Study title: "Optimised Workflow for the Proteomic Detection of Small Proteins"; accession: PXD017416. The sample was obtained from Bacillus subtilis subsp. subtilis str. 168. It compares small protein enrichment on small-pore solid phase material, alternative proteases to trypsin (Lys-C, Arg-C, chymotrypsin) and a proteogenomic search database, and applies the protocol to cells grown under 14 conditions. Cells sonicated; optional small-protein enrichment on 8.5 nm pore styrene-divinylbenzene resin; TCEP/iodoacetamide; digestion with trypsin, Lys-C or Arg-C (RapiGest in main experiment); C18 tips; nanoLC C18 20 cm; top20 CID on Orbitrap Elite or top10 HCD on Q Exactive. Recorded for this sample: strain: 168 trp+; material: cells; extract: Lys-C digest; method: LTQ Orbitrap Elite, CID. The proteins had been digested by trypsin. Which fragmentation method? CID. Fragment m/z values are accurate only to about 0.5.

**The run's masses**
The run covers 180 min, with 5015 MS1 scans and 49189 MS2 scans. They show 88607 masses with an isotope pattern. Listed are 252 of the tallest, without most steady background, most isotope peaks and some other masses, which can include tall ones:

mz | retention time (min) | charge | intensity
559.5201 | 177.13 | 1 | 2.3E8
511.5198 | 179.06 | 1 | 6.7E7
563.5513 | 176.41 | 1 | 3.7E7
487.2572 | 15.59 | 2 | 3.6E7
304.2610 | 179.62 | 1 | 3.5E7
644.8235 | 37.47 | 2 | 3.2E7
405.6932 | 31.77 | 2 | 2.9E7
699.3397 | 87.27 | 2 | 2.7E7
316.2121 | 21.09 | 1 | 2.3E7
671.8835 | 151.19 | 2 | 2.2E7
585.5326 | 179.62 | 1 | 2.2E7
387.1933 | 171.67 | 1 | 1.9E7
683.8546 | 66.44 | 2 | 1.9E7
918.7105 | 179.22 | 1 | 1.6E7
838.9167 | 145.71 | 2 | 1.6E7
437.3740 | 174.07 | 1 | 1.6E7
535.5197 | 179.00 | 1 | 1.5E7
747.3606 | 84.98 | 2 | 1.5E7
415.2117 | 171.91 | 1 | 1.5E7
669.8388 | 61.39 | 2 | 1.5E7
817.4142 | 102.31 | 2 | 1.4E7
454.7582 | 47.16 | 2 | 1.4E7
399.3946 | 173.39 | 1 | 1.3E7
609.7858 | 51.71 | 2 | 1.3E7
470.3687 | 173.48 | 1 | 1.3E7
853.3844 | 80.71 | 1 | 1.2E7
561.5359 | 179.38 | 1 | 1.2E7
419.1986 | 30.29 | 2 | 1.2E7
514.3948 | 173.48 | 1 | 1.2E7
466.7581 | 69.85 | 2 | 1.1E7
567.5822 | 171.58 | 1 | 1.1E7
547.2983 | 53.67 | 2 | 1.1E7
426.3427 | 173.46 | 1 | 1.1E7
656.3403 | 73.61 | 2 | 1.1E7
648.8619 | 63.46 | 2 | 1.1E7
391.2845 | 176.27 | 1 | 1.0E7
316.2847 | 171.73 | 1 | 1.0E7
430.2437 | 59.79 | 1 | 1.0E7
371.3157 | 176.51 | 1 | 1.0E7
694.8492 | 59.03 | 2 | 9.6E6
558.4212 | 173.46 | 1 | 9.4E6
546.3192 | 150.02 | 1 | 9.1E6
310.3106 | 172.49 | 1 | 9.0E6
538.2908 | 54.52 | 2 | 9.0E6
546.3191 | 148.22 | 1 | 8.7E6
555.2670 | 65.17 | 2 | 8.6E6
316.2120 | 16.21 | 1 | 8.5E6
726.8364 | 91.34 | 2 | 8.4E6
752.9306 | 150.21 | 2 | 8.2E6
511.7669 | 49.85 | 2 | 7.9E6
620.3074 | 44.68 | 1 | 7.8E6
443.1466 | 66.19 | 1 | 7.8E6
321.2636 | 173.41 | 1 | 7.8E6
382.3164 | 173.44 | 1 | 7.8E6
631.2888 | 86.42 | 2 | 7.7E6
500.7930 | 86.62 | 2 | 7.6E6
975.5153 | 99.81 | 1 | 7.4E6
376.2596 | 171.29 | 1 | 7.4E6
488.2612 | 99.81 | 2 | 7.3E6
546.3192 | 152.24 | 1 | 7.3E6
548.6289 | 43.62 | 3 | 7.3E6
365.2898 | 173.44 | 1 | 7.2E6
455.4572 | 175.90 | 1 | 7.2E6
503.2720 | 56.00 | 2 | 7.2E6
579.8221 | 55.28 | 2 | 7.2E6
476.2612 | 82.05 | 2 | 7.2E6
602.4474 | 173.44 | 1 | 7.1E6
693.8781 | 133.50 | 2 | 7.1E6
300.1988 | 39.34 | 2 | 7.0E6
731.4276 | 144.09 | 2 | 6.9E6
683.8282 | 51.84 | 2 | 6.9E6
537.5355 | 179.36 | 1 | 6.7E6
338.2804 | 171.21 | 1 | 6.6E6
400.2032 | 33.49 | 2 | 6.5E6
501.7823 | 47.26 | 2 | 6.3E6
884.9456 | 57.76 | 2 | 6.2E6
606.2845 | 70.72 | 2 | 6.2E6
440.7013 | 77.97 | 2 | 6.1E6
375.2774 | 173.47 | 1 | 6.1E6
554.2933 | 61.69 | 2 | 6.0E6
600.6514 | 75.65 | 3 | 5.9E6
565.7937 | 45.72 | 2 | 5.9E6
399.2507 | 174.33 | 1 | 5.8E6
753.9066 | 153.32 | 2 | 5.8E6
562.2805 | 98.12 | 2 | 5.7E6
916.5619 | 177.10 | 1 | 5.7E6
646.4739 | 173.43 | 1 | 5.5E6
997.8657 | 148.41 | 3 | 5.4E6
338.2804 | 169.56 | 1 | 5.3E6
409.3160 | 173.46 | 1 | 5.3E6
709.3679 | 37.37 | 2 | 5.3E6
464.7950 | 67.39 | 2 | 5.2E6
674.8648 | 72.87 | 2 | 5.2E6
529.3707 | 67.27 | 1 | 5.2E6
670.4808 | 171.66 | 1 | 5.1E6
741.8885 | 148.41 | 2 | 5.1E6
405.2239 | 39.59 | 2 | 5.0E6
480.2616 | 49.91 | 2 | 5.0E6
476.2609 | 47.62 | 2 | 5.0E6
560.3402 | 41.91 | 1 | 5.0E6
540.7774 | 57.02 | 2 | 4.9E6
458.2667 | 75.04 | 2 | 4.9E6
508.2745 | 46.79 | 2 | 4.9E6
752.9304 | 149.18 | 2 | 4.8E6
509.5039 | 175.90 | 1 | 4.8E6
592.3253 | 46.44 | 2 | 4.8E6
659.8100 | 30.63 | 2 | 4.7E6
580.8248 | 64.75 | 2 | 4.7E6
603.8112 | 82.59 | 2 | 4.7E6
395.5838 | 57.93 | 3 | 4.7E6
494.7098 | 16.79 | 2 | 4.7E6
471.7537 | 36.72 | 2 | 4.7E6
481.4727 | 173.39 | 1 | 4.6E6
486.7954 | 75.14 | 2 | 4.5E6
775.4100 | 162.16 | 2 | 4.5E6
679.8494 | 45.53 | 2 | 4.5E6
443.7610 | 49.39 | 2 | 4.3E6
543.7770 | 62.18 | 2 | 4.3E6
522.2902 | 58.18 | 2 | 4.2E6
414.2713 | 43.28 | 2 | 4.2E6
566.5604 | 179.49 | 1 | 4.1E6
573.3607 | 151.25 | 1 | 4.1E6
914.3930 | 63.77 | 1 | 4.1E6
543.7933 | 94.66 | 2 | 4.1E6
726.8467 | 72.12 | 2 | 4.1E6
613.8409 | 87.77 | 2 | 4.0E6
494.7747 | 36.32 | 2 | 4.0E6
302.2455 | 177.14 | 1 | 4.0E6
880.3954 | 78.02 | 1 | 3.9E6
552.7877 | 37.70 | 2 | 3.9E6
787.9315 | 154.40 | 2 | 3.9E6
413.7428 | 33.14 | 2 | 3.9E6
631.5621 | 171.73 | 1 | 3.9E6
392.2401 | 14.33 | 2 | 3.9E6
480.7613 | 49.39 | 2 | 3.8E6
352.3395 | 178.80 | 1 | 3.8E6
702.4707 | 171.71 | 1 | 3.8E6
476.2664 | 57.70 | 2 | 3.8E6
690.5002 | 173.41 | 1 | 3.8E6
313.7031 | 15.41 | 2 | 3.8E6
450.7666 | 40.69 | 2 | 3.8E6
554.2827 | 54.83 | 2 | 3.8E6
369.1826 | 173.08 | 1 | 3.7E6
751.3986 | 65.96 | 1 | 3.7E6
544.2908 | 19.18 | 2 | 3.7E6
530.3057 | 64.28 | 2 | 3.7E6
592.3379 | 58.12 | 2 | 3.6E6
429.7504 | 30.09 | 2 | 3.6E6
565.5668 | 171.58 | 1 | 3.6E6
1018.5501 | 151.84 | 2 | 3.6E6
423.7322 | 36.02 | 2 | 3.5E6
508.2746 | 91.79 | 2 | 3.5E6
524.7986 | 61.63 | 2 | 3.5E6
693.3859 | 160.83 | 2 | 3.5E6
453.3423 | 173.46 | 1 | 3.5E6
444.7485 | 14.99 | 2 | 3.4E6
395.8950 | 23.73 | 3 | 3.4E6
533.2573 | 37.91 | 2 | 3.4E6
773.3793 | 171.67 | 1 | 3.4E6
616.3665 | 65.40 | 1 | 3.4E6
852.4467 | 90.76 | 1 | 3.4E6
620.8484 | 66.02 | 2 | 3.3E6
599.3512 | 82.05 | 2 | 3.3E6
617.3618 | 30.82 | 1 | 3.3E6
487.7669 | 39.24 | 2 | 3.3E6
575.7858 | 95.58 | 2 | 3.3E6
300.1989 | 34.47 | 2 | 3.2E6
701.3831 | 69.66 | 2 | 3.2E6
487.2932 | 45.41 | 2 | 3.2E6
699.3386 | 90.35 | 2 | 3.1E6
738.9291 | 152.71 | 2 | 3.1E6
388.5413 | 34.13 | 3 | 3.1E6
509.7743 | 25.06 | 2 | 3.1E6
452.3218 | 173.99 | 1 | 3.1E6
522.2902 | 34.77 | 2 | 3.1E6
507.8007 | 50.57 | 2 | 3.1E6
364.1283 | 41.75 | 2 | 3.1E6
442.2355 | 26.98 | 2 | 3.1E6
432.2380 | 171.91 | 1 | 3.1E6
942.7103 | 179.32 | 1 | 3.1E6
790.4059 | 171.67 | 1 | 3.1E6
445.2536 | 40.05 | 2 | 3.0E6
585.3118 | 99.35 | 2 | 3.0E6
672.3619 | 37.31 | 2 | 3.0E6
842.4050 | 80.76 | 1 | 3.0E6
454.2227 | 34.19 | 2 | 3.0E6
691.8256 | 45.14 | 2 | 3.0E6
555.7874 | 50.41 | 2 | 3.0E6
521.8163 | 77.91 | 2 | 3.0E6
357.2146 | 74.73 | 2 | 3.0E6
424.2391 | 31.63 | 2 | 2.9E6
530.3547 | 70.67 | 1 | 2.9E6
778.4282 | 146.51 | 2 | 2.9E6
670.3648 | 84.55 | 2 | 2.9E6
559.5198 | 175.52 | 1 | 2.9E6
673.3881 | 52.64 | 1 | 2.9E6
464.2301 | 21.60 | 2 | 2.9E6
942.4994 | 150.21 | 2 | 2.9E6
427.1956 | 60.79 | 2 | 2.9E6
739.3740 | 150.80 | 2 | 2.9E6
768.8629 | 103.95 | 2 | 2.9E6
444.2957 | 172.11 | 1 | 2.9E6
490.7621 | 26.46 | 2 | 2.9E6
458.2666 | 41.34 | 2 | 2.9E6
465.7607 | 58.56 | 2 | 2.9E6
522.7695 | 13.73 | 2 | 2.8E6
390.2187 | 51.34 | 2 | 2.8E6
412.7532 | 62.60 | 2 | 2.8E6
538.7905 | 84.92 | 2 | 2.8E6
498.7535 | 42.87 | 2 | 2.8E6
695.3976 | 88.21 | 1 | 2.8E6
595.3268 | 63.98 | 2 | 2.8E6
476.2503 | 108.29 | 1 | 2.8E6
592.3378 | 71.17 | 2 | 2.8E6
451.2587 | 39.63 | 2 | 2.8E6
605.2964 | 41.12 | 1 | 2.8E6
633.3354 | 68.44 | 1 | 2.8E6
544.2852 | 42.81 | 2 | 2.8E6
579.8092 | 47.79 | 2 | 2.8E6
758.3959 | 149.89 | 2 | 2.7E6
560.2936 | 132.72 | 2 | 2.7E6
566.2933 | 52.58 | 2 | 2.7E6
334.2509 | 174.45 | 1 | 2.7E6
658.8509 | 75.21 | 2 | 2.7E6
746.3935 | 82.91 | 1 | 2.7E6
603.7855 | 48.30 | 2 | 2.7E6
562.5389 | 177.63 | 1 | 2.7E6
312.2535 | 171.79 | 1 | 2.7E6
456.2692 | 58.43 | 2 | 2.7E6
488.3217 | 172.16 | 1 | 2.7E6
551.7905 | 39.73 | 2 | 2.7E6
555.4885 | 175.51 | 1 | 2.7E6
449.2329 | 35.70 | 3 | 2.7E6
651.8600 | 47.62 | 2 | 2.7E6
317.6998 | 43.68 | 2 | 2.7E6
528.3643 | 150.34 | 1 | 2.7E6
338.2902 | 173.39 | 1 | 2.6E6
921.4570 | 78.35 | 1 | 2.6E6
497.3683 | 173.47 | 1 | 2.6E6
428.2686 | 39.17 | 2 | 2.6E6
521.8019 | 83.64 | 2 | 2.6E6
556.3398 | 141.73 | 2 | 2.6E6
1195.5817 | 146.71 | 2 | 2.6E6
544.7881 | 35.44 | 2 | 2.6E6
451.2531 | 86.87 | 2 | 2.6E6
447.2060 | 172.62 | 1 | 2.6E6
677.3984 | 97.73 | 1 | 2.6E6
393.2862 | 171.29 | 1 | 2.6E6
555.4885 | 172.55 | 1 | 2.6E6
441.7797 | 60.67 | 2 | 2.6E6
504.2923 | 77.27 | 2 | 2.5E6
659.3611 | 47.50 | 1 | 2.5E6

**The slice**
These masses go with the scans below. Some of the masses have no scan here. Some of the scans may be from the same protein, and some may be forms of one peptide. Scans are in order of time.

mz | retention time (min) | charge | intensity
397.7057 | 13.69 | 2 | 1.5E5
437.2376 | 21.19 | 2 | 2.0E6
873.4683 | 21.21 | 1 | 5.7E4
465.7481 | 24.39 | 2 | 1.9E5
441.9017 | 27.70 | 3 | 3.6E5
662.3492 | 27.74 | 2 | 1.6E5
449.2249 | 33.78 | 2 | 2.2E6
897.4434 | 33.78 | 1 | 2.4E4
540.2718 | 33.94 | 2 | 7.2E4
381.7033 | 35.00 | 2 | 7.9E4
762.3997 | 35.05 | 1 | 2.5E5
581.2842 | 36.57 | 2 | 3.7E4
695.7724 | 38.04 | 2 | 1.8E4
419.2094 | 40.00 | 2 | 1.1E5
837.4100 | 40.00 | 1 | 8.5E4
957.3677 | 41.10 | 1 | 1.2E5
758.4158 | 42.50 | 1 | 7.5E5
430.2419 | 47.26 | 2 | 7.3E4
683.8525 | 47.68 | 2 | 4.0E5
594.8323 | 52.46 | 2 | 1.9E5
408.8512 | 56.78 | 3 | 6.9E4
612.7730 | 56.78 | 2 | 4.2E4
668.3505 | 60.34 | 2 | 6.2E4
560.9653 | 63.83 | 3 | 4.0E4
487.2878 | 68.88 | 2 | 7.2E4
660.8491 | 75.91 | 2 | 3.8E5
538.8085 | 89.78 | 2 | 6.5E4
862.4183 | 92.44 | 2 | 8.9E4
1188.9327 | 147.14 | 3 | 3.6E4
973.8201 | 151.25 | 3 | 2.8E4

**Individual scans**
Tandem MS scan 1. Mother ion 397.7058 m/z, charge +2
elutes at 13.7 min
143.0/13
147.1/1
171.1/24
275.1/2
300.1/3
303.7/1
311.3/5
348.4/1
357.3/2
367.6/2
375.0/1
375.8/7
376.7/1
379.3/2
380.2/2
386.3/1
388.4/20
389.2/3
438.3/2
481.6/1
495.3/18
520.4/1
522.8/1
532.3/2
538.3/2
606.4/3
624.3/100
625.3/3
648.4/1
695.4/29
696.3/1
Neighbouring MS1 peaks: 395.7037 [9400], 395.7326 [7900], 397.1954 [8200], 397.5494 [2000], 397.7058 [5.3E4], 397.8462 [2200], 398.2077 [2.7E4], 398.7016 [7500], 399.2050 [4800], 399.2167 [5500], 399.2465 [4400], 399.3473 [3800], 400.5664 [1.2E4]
Fragment ions: y3+ +GAK at 275.1; y5+ +GY at 495.3; y6+ +E at 624.3; y7+ +A at 695.4; b2+ +VA at 171.1; b3+ +E at 300.1; y6-H2O+ at 606.4; a2+ at 143.0; precursor-H2O++ at 388.4; y6+ M+1 at 625.3; y7+ M+1 at 696.3
Top candidate: VAEGYGAK
Confidence: 99%
From: 3D-(3,5/4)-trihydroxycyclohexane-1,2-dione hydrolase (iolD, P42415)

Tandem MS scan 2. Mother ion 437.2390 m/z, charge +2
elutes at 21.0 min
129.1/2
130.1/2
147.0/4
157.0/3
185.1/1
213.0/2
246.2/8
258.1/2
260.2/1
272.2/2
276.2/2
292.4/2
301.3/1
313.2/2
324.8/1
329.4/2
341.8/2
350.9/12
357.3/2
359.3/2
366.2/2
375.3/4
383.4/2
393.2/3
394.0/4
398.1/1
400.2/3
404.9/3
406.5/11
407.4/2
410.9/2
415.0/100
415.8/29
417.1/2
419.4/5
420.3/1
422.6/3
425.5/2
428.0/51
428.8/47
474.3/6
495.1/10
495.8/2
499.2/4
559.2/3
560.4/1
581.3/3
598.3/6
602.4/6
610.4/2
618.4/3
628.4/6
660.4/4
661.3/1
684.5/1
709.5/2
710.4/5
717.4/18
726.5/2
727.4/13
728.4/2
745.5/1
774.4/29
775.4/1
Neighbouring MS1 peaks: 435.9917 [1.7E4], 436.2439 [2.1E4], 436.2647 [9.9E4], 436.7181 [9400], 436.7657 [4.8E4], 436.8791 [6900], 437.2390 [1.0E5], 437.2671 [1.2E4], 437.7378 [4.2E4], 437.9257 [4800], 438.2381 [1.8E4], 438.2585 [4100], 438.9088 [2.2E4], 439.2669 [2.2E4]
Fragment ions: y1+ +K at 147.0; y2+ +V at 246.2; y3+ +E at 375.3; y4+ +V at 474.3; y5+ +Q at 602.4; y6+ +D at 717.4; y6++ at 359.3; y7+ +G at 774.4; b2+ +VG at 157.0; b3+ +D at 272.2; b4+ +Q at 400.2; b5+ +V at 499.2; b6+ +E at 628.4; b7+ +V at 727.4; y3-H2O+ at 357.3; b7-NH3+ at 710.4; precursor-H2O++ at 428.0; b7+ M+1 at 728.4; y7+ M+1 at 775.4
Top candidate: VGDQVEVK
Confidence: 99%
From: Uncharacterized protein YabR (yabR, P37560)

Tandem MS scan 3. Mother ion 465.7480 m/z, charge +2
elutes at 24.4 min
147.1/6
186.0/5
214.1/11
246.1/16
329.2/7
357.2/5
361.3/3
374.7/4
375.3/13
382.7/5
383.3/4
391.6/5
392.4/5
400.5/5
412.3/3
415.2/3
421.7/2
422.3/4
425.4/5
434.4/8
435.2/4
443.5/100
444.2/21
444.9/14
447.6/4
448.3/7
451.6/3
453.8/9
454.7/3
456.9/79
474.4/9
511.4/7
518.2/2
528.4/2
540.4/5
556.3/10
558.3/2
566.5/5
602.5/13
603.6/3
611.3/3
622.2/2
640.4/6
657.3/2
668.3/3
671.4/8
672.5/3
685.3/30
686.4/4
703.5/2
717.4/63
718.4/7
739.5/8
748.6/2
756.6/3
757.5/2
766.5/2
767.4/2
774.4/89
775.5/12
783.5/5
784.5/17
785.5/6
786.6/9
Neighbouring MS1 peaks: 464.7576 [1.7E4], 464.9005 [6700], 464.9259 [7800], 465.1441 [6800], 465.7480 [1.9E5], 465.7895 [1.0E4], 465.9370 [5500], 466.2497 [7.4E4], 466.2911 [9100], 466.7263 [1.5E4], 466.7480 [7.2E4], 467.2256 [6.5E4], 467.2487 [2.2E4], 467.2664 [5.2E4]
Relative to scan 2, this peptide measures about 57.02 Da heavier. The peaks in common include scan 2's y1+, y2+, y3+, y4+, y5+, y6+ and y7+. Shifted by that mass: that scan's b2+ to 214.1, b3+ to 329.2, b5+ to 556.3, b6+ to 685.3, b7+ to 784.5.
Fragment ions: y1+ +K at 147.1; y2+ +V at 246.1; y3+ +E at 375.3; y4+ +V at 474.4; y5+ +Q at 602.5; y6+ +D at 717.4; y7+ +G at 774.4; b2+ +[Carbamidomethyl]-VG at 214.1; b3+ +D at 329.2; b5+ +QV at 556.3; b6+ +E at 685.3; b7+ +V at 784.5; y3-H2O+ at 357.2; b6-NH3+ at 668.3; b7-NH3+ at 767.4; precursor-H2O++ at 456.9; y5+ M+1 at 603.6; b6+ M+1 at 686.4; y6+ M+1 at 718.4; y7+ M+1 at 775.5; b7+ M+1 at 785.5
Top candidate: [Carbamidomethyl]-VGDQVEVK
Confidence: 85%
Other possibilities: other (15%)
From: Uncharacterized protein YabR (yabR, P37560)

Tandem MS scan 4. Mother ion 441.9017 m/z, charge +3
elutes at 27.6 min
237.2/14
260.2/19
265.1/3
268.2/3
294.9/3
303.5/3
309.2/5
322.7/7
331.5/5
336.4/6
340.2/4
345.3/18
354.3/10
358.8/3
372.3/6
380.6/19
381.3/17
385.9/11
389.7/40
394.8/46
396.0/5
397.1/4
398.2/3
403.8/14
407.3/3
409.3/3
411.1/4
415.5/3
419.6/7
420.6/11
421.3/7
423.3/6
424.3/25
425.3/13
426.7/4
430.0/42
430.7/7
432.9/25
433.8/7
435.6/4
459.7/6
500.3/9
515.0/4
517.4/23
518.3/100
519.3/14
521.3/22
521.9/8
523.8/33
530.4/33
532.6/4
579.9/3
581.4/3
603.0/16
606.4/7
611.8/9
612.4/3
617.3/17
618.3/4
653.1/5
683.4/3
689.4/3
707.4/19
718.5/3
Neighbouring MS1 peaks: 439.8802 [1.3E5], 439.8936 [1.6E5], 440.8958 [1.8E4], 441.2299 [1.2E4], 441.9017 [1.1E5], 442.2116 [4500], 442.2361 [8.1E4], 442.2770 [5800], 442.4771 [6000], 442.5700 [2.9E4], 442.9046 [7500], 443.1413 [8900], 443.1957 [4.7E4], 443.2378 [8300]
Fragment ions: y2+ +LK at 260.2; y4+ +EE at 518.3; y5+ +V at 617.3; y6+ +T at 718.5; y9++ +RAN at 530.4; y10++ +Y at 611.8; b2+ +TY at 265.1; b3+ +R at 421.3; b5+ +AN at 606.4; b6+ +T at 707.4; b7++ +V at 403.8; y4-H2O+ at 500.3; y10-H2O++ at 603.0; b6-H2O++ at 345.3; b7-H2O++ at 394.8; b9-H2O++ at 523.8; a2+ at 237.2; b6++ or y9+++ at 354.3; y4+ M+1 at 519.3; y5+ M+1 at 618.3
Top candidate: TYRANTVEELK
Confidence: 99%
From: 3D-(3,5/4)-trihydroxycyclohexane-1,2-dione hydrolase (iolD, P42415)

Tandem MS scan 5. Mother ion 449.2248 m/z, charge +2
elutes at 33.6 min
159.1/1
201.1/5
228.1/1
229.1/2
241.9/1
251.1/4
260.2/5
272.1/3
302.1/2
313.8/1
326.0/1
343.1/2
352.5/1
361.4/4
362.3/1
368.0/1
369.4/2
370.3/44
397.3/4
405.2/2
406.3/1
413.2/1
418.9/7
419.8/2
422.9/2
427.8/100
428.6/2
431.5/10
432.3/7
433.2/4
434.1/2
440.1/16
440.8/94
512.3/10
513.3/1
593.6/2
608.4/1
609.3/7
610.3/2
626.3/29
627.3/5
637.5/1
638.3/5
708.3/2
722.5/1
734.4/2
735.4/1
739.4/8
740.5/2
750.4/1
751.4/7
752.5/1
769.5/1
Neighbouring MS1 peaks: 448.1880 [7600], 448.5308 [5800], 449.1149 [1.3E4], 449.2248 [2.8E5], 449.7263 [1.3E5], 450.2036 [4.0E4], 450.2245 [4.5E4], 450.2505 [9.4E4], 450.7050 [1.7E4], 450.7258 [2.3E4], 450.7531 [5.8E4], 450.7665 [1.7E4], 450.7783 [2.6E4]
Fragment ions: y2+ +LK at 260.2; y3+ +H at 397.3; y4+ +D at 512.3; y5+ +N at 626.3; y6+ +I at 739.4; y6++ at 370.3; b2+ +[Carbamyl]-DI at 272.1; b5+ +NDH at 638.3; b6+ +L at 751.4; y5-NH3+ at 609.3; b6-NH3+ at 734.4; precursor-H2O++ at 440.1; y4+ M+1 at 513.3; y5-NH3+ M+1 at 610.3; y5+ M+1 at 627.3; b6-NH3+ M+1 at 735.4; y6+ M+1 at 740.5; b6+ M+1 at 752.5
Top candidate: [Carbamyl]-DINDHLK
Confidence: 85%
Other possibilities: other (15%)
From: Uncharacterized protein YabR (yabR, P37560)

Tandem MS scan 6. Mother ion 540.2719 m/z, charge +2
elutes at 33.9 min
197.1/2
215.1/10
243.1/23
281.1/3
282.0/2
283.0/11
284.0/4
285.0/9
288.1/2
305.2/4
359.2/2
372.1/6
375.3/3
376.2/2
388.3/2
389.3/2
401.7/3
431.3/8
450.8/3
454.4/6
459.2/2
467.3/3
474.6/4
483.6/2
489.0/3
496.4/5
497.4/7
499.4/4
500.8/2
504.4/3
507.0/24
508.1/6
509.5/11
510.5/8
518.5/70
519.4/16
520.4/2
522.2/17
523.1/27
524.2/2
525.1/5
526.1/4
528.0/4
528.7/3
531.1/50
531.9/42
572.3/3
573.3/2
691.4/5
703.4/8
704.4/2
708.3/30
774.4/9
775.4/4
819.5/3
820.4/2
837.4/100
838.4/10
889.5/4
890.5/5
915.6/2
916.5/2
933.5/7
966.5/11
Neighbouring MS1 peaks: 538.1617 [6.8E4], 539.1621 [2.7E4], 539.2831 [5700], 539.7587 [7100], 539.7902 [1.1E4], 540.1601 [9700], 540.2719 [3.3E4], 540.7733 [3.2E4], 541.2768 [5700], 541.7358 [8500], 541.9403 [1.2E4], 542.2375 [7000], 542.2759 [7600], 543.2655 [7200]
Fragment ions: y4+ at 431.3; y6+ +YN at 708.3; y7+ +E at 837.4; y8+ +E at 966.5; b2+ +LE at 243.1; b3+ +E at 372.1; b8+ at 933.5; y6-NH3+ at 691.4; a2+ at 215.1; precursor-H2O++ at 531.1; y7+ M+1 at 838.4
Top candidate: LEEYNGNLK
Confidence: 75%
Other possibilities: [Carbamyl]-AQEFDSVIK (15%); other (10%)
Different peptides fit this precursor.

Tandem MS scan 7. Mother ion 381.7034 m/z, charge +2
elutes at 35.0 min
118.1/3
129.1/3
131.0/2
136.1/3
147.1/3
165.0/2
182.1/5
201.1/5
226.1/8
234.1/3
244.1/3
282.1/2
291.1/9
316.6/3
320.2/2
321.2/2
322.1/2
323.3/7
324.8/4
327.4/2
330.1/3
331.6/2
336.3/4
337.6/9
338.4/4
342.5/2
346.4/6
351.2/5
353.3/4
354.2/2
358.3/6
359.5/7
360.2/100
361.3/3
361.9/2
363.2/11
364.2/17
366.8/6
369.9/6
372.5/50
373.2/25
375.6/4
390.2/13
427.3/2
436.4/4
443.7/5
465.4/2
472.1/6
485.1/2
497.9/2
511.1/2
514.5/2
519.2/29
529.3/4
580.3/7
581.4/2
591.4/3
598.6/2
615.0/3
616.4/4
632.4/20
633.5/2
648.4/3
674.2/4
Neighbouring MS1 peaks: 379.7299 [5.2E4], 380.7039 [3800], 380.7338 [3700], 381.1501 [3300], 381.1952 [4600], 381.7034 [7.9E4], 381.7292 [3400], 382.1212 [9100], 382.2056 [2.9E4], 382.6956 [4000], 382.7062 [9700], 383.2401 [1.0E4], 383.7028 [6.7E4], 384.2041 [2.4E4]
Fragment ions: y1+ +K at 147.1; y2+ +S at 234.1; y3+ +G at 291.1; y4+ +V at 390.2; y5+ +E at 519.2; y6+ +I at 632.4; b1+ +[Carbamyl]-S at 131.0; b2+ +I at 244.1; b5+ +EVG at 529.3; y1-H2O+ at 129.1; b2-H2O+ at 226.1; precursor-H2O++ at 372.5; y6+ M+1 at 633.5
Top candidate: [Carbamyl]-SIEVGSK
Confidence: 90%
From: Uncharacterized protein YabR (yabR, P37560)

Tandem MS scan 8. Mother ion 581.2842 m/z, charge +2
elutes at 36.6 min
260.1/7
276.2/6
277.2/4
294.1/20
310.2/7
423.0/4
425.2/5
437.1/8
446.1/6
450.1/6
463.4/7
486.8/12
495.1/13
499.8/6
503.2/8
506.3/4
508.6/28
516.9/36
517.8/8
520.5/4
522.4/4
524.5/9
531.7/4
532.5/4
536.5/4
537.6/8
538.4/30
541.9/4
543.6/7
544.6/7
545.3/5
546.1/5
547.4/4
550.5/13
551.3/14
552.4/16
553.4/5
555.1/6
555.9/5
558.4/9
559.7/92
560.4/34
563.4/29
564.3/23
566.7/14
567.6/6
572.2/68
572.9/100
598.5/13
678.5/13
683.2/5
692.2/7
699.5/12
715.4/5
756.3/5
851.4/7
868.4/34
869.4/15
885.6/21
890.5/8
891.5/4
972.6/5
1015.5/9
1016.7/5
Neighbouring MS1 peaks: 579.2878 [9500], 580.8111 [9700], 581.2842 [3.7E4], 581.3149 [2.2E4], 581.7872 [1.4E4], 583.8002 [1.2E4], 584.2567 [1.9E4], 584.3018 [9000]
Fragment ions: y2+ +FK at 294.1; y4+ +VE at 522.4; y5+ +R at 678.5; y7+ +PD at 890.5; b7+ at 868.4; b8+ +F at 1015.5; y2-H2O+ at 276.2; b7-NH3+ at 851.4; precursor-H2O++ at 572.2; b7+ M+1 at 869.4; y7+ M+1 at 891.5
Top candidate: [Carbamyl]-NNPDRVEFK
Confidence: 85%
Other possibilities: other (15%)
From: Large ribosomal subunit protein bL33A (rpmGA, P56849)

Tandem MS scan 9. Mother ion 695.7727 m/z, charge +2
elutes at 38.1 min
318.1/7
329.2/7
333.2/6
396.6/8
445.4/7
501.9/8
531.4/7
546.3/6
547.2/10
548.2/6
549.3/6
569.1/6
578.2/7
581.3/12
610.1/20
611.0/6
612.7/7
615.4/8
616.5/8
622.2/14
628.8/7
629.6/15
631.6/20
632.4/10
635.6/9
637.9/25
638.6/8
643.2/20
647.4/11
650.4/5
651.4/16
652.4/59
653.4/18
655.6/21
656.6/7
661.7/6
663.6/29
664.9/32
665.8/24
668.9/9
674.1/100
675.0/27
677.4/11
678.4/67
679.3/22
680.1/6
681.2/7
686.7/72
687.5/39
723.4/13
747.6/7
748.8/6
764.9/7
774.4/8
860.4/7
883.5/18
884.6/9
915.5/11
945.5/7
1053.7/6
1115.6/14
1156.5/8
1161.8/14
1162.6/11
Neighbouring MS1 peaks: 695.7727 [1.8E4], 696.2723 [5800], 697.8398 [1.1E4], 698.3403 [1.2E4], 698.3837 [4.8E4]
Fragment ions: none made
Top candidate: none found

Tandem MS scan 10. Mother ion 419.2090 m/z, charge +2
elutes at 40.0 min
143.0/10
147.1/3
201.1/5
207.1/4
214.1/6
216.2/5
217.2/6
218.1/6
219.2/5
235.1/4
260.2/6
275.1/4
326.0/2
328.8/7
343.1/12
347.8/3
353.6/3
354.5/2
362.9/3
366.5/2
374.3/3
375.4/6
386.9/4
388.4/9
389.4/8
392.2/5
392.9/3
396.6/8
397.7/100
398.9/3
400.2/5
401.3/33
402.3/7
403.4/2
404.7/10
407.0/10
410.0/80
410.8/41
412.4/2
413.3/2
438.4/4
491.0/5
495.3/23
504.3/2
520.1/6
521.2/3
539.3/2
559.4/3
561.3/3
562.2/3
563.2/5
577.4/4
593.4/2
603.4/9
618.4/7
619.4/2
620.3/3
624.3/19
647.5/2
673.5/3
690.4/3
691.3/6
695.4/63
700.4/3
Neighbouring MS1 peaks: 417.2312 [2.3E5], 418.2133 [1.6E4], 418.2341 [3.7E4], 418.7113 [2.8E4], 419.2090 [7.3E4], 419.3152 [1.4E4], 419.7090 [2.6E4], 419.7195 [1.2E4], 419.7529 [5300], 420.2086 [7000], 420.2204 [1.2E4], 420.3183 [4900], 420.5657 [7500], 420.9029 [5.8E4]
Against scan 1, the neutral mass is about 43.01 Da heavier. Shared peaks include scan 1's y3+, y5+, y6+ and y7+. Moved by the same mass: scan 1's b2+ to 214.1, b3+ to 343.1.
Fragment ions: y1+ +K at 147.1; y2+ +A at 218.1; y3+ +G at 275.1; y5+ +GY at 495.3; y6+ +E at 624.3; y7+ +A at 695.4; b1+ +[Carbamyl]-V at 143.0; b2+ +A at 214.1; b3+ +E at 343.1; b4+ +G at 400.2; b5+ +Y at 563.2; b6+ +G at 620.3; b7+ +A at 691.3; y2-NH3+ at 201.1; precursor-H2O++ at 410.0
Top candidate: [Carbamyl]-VAEGYGAK
Confidence: 90%
From: 3D-(3,5/4)-trihydroxycyclohexane-1,2-dione hydrolase (iolD, P42415)

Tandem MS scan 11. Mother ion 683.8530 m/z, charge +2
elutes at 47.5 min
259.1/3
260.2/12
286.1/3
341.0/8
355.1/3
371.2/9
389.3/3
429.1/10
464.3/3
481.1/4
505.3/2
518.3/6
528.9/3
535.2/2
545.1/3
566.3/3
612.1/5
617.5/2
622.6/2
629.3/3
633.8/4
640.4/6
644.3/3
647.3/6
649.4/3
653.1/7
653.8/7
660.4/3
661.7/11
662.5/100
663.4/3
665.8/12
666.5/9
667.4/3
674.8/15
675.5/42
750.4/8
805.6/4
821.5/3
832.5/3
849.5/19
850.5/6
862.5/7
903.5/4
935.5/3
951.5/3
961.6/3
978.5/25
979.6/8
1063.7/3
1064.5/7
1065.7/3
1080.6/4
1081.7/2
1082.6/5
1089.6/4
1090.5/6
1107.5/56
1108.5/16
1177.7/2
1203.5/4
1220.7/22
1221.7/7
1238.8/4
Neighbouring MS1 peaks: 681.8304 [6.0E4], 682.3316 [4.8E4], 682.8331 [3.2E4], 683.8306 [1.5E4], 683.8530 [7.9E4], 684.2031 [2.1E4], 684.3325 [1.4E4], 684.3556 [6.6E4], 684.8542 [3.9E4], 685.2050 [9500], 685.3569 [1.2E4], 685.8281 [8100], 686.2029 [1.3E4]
Against scan 4, the neutral mass is about 43.01 Da heavier. Recurring here: that scan's y2+ and y5+. Shifted by that mass: that scan's b3+ to 464.3, b5+ to 649.4, b6+ to 750.4.
Fragment ions: y2+ +LK at 260.2; y3+ +E at 389.3; y5+ +VE at 617.5; y8+ +ANT at 903.5; b3+ +[Carbamyl]-TYR at 464.3; b4+ +A at 535.2; b5+ +N at 649.4; b6+ +T at 750.4; b7+ +V at 849.5; b8+ +E at 978.5; b9+ +E at 1107.5; b10+ +L at 1220.7; y3-H2O+ at 371.2; b9-H2O+ at 1089.6; b9-NH3+ at 1090.5; b10-NH3+ at 1203.5; a7+ at 821.5; precursor-H2O++ at 674.8; b7+ M+1 at 850.5; b8+ M+1 at 979.6; b9+ M+1 at 1108.5; b10+ M+1 at 1221.7
Top candidate: [Carbamyl]-TYRANTVEELK
Confidence: 90%
From: 3D-(3,5/4)-trihydroxycyclohexane-1,2-dione hydrolase (iolD, P42415)

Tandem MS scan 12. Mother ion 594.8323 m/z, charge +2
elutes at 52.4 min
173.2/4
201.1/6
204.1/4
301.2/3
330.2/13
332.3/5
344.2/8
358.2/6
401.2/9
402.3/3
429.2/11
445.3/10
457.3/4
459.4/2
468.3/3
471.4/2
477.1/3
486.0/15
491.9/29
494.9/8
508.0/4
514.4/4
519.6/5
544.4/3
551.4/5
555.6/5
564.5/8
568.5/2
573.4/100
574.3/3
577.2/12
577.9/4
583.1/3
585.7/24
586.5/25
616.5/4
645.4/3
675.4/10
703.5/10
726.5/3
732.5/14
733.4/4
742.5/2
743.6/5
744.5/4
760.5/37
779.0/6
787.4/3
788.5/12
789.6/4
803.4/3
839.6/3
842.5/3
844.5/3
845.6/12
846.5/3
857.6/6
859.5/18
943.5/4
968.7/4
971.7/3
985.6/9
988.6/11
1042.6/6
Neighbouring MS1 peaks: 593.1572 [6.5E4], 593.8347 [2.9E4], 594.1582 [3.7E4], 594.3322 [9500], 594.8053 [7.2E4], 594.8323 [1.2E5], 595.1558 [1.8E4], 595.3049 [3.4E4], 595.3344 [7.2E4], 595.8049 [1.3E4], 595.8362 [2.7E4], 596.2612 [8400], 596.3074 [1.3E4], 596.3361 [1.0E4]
Fragment ions: y2+ +GK at 204.1; y3+ +Q at 332.3; y4+ +L at 445.3; y5+ +K[Carbamyl] at 616.5; y6+ +S at 703.5; y7+ +G at 760.5; y8+ +V at 859.5; y9+ +E at 988.6; y9++ at 494.9; y10++ +I at 551.4; b2+ +SI at 201.1; b3+ +E at 330.2; b4+ +V at 429.2; b6+ +GS at 573.4; b8+ +K[Carbamyl]L at 857.6; b9+ +Q at 985.6; b10+ +G at 1042.6; y7-H2O+ at 742.5; y8-NH3+ at 842.5; b5-H2O+ at 468.3; b7-H2O+ at 726.5; b8-H2O+ at 839.6; b9-NH3+ at 968.7; a2+ at 173.2; a4+ at 401.2; precursor-H2O++ at 585.7; b6+ M+1 at 574.3
Top candidate: SIEVGSK[Carbamyl]LQGK
Confidence: 90%
From: Uncharacterized protein YabR (yabR, P37560)

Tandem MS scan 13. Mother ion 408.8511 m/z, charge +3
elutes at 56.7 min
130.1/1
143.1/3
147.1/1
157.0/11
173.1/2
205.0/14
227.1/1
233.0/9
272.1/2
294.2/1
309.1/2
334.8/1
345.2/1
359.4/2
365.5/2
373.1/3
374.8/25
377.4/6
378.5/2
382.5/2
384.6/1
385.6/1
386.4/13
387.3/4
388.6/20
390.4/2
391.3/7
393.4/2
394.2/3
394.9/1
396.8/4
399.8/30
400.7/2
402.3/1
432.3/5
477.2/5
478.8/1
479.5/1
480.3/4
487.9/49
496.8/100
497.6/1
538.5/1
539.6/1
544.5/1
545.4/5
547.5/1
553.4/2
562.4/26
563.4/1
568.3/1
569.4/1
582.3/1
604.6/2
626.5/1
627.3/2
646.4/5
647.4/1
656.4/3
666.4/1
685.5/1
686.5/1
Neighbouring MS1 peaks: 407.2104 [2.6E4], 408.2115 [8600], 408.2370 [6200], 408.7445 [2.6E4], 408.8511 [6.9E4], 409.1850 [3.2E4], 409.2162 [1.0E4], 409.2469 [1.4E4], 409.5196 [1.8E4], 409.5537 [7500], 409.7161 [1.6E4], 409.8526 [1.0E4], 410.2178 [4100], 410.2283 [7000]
Fragment ions: y4+ at 480.3; y6++ +MH at 374.8; y7++ +D at 432.3; y8++ +E at 496.8; y9++ +M at 562.4; b2+ +TM at 233.0; b4+ +ED at 477.2; b6++ +MH at 373.1; y8-H2O++ at 487.9; a2+ at 205.0
Top candidate: TMEDMHSVFK
Confidence: 99%
From: Aspartate ammonia-lyase (ansB, P26899)

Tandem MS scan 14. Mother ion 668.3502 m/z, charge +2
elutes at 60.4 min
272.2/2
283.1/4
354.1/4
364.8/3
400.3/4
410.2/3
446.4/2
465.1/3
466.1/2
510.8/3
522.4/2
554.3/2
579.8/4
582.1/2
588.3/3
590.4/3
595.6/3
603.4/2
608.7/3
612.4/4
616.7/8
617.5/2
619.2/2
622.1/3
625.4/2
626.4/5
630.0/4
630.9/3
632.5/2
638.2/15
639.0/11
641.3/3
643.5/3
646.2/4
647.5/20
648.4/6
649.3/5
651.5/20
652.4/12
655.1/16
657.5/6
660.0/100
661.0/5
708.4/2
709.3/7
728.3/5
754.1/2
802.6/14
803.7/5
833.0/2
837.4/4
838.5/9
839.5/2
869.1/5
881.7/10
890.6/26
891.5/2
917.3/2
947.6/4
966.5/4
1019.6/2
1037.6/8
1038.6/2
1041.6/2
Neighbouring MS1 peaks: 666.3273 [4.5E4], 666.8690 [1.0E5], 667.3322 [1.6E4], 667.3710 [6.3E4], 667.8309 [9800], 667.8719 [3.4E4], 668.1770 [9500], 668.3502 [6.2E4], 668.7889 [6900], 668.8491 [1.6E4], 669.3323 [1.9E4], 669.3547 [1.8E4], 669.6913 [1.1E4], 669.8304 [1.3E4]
Fragment ions: none made
Top candidate: unassigned

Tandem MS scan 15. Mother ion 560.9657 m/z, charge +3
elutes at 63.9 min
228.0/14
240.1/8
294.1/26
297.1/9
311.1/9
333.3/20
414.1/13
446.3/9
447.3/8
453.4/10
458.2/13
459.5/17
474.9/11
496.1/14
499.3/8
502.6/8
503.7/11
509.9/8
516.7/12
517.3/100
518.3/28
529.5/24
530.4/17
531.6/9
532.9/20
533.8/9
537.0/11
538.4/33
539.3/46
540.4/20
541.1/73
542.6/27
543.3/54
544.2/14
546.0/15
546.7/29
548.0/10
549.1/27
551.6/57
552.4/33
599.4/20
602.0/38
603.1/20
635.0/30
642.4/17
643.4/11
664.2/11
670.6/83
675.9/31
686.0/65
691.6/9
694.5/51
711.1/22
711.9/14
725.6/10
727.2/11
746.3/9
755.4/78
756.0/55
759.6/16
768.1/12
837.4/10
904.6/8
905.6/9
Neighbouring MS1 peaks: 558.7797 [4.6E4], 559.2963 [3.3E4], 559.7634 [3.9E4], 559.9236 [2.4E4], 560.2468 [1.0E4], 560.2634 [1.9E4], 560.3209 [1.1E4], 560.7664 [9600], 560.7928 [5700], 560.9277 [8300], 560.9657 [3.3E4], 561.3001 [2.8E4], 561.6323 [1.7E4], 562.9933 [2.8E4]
Fragment ions: y2+ +FK at 294.1; y10++ at 599.4; y11++ +A at 635.0; y12++ +A at 670.6; y13++ +L at 727.2; y14++ +G at 755.4; b13++ at 694.5; b14++ +F at 768.1
Top candidate: [Carbamyl]-QGLAAHAAPREIEFK
Confidence: 85%
Other possibilities: other (15%)
From: Acetyl-coenzyme A synthetase (acsA, P39062)

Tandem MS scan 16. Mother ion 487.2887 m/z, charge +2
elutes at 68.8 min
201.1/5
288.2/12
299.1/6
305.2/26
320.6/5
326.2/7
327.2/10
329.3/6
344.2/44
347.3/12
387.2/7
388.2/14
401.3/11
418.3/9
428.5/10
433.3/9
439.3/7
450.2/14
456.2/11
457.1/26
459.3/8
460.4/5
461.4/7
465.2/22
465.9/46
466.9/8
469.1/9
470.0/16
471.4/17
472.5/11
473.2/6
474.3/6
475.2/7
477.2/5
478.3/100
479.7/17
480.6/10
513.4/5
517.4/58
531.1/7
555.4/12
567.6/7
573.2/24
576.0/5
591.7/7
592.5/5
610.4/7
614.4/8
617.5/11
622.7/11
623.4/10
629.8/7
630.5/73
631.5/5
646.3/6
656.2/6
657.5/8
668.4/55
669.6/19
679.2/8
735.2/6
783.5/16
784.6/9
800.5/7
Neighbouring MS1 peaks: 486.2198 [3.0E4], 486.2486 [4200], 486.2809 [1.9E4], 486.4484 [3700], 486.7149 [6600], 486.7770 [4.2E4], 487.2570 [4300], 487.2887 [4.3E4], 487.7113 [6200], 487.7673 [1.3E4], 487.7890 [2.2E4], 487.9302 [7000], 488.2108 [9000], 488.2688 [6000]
Fragment ions: y3+ +SIK at 347.3; y5+ +GL at 517.4; y6+ +I at 630.5; y7++ +K[Carbamyl] at 401.3; b3+ +DGK[Carbamyl] at 344.2; b4+ +I at 457.1; y3-H2O+ at 329.3; y7-H2O+ at 783.5; b3-H2O+ at 326.2; b3-NH3+ at 327.2; b4-H2O+ at 439.3; precursor-H2O++ at 478.3; y6+ M+1 at 631.5; y7-H2O+ M+1 at 784.6
Top candidate: DGK[Carbamyl]IGLSIK
Confidence: 85%
Other possibilities: other (15%)
From: Uncharacterized protein YabR (yabR, P37560)

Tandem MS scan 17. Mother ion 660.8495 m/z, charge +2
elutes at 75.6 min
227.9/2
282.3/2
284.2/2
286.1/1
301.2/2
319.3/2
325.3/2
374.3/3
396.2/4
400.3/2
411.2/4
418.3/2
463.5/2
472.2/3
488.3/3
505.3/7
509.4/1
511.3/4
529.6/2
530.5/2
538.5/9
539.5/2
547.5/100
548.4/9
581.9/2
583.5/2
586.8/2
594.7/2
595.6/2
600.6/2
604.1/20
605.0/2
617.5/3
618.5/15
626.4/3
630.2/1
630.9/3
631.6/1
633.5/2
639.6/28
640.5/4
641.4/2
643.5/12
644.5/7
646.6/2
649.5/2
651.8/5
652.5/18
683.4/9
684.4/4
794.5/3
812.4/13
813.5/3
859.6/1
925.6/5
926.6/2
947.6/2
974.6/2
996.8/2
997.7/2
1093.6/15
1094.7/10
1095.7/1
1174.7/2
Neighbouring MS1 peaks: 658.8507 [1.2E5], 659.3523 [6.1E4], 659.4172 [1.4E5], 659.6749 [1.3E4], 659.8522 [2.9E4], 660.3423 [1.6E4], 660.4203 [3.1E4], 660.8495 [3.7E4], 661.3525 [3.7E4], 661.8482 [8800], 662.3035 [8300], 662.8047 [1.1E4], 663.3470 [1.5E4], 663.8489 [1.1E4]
Fragment ions: y3+ +NLK at 374.3; y4+ +H at 511.3; y5+ +D at 626.4; y6+ +G at 683.4; y7+ +E at 812.4; y8+ +I at 925.6; y10+ +PA at 1093.6; y10++ at 547.5; y11++ +L at 604.1; b3+ +[Carbamyl]-ALP at 325.3; b4+ +A at 396.2; b11+ at 1174.7; y7-H2O+ at 794.5; y10-H2O++ at 538.5; y6+ M+1 at 684.4; y7+ M+1 at 813.5; y8+ M+1 at 926.6; y10+ M+1 at 1094.7
Top candidate: [Carbamyl]-ALPAIEGDHNLK
Confidence: 85%
Other possibilities: other (15%)
From: Acetyl-coenzyme A synthetase (acsA, P39062)

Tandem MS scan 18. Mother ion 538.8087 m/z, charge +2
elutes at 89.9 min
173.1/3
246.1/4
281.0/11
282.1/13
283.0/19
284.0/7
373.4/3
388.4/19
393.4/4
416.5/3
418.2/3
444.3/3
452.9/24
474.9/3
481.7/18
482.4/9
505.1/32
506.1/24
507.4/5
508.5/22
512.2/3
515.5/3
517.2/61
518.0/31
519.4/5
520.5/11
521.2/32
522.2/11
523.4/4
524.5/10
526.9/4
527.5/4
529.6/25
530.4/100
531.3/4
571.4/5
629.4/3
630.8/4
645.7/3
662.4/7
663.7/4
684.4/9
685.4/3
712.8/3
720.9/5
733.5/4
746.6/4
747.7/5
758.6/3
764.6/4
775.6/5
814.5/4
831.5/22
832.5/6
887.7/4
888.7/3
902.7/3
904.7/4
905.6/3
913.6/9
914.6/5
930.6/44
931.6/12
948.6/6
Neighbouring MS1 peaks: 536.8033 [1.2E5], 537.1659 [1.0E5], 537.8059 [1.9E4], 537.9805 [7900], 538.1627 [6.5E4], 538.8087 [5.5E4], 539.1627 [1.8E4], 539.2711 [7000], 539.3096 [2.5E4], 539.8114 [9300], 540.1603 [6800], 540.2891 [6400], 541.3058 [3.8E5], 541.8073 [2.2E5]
Fragment ions: y2+ +VK at 246.1; y3+ +F at 393.4; y5+ +RL at 662.4; y6+ +I at 775.6; y6++ at 388.4; y7+ +E at 904.7; y7++ at 452.9; b1+ +[Carbamyl]-E at 173.1; b4+ +EIR at 571.4; b5+ +L at 684.4; b6+ +F at 831.5; b7+ +V at 930.6; y7-NH3+ at 887.7; b6-NH3+ at 814.5; b7-NH3+ at 913.6; precursor-H2O++ at 529.6; b5+ M+1 at 685.4; b6+ M+1 at 832.5; y7-NH3+ M+1 at 888.7; b7-NH3+ M+1 at 914.6; b7+ M+1 at 931.6
Top candidate: [Carbamyl]-EEIRLFVK
Confidence: 85%
Other possibilities: other (15%)
From: Acetyl-coenzyme A synthetase (acsA, P39062)

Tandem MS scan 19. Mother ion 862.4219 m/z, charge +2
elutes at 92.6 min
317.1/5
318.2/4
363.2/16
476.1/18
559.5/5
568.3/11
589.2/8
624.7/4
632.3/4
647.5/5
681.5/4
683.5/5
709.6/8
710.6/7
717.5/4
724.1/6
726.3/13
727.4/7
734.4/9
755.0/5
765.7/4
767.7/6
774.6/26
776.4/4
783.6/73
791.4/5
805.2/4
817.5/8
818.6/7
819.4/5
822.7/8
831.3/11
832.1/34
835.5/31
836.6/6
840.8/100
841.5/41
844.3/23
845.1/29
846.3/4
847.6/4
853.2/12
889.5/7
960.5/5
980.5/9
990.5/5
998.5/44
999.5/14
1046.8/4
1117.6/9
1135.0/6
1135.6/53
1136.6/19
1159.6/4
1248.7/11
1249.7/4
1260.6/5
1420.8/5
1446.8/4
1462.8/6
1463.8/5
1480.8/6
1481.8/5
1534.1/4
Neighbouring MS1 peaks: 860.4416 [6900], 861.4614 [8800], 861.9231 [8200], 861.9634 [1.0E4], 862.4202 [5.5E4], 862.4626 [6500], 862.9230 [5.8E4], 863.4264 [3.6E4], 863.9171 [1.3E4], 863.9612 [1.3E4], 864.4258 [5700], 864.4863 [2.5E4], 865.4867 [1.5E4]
Fragment ions: y7+ at 647.5; y8+ +S at 734.4; y9+ +T at 835.5; y10+ +Y at 998.5; y11+ +H at 1135.6; y12+ +L at 1248.7; y14++ +FL at 755.0; y15++ +G at 783.6; b3+ +[Carbamyl]-DGF at 363.2; b4+ +L at 476.1; b5+ +L at 589.2; b6+ +H at 726.3; b7+ +Y at 889.5; b8+ +T at 990.5; b14+ at 1480.8; y8-NH3+ at 717.5; y9-H2O+ at 817.5; y10-H2O+ at 980.5; y11-H2O+ at 1117.6; y15-H2O++ at 774.6; b14-H2O+ at 1462.8; y11++ or b10++ at 568.3; precursor-H2O++ at 853.2; b6+ M+1 at 727.4; y9+ M+1 at 836.6; y10+ M+1 at 999.5; y11+ M+1 at 1136.6; y12+ M+1 at 1249.7; b14-H2O+ M+1 at 1463.8; b14+ M+1 at 1481.8
Top candidate: [Carbamyl]-DGFLLHYTSGSTGTPK
Confidence: 85%
Other possibilities: other (15%)
From: Acetyl-coenzyme A synthetase (acsA, P39062)

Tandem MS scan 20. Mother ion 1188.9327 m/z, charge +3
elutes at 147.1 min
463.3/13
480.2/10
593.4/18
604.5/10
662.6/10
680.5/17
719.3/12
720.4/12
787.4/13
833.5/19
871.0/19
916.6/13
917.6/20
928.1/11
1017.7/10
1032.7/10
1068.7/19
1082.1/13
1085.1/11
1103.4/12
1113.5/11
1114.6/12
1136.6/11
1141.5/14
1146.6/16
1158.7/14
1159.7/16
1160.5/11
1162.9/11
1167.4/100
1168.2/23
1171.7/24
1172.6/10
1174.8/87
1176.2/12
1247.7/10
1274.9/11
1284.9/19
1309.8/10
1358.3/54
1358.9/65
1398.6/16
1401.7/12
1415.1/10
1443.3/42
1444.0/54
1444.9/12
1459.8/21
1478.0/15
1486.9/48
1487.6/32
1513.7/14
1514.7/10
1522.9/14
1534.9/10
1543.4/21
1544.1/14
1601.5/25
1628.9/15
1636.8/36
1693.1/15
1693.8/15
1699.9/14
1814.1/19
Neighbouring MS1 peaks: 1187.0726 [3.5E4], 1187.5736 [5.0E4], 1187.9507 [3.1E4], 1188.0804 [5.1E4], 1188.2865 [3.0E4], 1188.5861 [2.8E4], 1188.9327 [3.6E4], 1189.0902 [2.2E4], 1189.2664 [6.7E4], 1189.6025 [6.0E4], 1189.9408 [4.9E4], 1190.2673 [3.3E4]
Fragment ions: y6+ at 604.5; y10+ at 1068.7; y20++ at 1082.1; y25++ at 1309.8; y26++ +P at 1358.3; y27++ +L at 1415.1; y28++ +G at 1443.3; y29++ +S at 1486.9; y30++ +I at 1543.4; y32++ +AD at 1636.8; y33++ +L at 1693.1; b4+ at 480.2; b5+ +I at 593.4; b6+ +S at 680.5; b11+ at 1159.7; b22++ at 1141.5; b25++ +TDA at 1284.9; y29-H2O++ at 1478.0; a10+ at 1032.7
Top candidate: [Carbamyl]-HLADISGLPLVGADHLVDATQNTDAYTEVSASLK
Confidence: 40%
Other possibilities: other (60%)
From: Aspartate ammonia-lyase (ansB, P26899), if the peptide is right

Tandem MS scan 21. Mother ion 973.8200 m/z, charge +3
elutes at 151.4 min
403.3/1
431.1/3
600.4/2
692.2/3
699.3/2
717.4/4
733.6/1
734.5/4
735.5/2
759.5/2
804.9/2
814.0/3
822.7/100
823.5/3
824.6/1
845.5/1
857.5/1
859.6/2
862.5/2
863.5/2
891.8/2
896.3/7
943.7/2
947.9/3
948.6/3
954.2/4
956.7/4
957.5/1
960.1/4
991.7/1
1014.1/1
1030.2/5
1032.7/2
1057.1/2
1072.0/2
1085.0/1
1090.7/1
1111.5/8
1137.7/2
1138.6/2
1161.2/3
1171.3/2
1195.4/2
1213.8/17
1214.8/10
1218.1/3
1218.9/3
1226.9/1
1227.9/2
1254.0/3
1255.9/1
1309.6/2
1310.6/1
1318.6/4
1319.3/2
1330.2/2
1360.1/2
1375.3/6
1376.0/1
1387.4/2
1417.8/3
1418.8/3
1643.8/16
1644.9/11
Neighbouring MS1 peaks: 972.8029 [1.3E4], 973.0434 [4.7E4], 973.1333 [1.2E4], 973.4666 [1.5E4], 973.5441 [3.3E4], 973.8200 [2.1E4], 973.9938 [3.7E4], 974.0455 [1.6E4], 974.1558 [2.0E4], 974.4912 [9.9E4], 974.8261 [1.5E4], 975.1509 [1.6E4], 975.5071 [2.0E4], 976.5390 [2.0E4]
Fragment ions: y12++ at 692.2; y17++ at 947.9; y19++ +YY at 1111.5; y22++ +ADV at 1254.0; b24++ at 1387.4
Top candidate: [Carbamyl]-QIEADVYYGIQTLRASENFPITGYK
Confidence: 40%
Other possibilities: other (60%)
From: Aspartate ammonia-lyase (ansB, P26899), if the peptide is right

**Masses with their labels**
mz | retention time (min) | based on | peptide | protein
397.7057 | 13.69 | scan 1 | VAEGYGAK | iolD
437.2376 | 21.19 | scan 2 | VGDQVEVK | yabR
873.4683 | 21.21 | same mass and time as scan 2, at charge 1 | VGDQVEVK | yabR
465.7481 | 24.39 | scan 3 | [Carbamidomethyl]-VGDQVEVK | yabR
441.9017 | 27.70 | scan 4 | TYRANTVEELK | iolD
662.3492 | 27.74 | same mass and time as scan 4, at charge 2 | TYRANTVEELK | iolD
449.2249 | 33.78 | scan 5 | [Carbamyl]-DINDHLK | yabR
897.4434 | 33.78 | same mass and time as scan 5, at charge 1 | [Carbamyl]-DINDHLK | yabR
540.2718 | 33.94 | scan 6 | LEEYNGNLK (uncertain) | -
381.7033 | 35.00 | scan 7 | [Carbamyl]-SIEVGSK | yabR
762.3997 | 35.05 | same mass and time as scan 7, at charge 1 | [Carbamyl]-SIEVGSK | yabR
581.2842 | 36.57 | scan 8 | [Carbamyl]-NNPDRVEFK | rpmGA
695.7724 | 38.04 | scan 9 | unassigned | -
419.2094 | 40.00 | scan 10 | [Carbamyl]-VAEGYGAK | iolD
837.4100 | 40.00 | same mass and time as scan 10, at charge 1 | [Carbamyl]-VAEGYGAK | iolD
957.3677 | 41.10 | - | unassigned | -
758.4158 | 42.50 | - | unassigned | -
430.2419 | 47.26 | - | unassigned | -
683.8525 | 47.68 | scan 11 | [Carbamyl]-TYRANTVEELK | iolD
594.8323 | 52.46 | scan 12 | SIEVGSK[Carbamyl]LQGK | yabR
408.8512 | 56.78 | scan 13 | TMEDMHSVFK | ansB
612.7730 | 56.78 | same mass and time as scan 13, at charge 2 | TMEDMHSVFK | ansB
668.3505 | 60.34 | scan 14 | unassigned | -
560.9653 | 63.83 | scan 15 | [Carbamyl]-QGLAAHAAPREIEFK | acsA
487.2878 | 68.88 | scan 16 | DGK[Carbamyl]IGLSIK | yabR
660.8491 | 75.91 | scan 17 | [Carbamyl]-ALPAIEGDHNLK | acsA
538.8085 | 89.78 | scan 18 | [Carbamyl]-EEIRLFVK | acsA
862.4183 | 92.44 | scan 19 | [Carbamyl]-DGFLLHYTSGSTGTPK | acsA
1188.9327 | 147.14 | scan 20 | [Carbamyl]-HLADISGLPLVGADHLVDATQNTDAYTEVSASLK (only a guess) | ansB, if the peptide is right
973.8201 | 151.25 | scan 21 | [Carbamyl]-QIEADVYYGIQTLRASENFPITGYK (only a guess) | ansB, if the peptide is right

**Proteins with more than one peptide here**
- Scans 1, 4, 10 and 11: 2 peptides of 3D-(3,5/4)-trihydroxycyclohexane-1,2-dione hydrolase (iolD, P42415). These scans cover residues 557-575 of its 637 residues.
- Scans 2, 3, 5, 7, 12 and 16: 5 peptides of Uncharacterized protein YabR (yabR, P37560). These scans cover residues 2-12, 45-59 and 66-74 of its 128 residues.
- Scans 15, 17, 18 and 19: 4 peptides of Acetyl-coenzyme A synthetase (acsA, P39062). These scans cover residues 5-16, 207-222 and 517-539 of its 572 residues.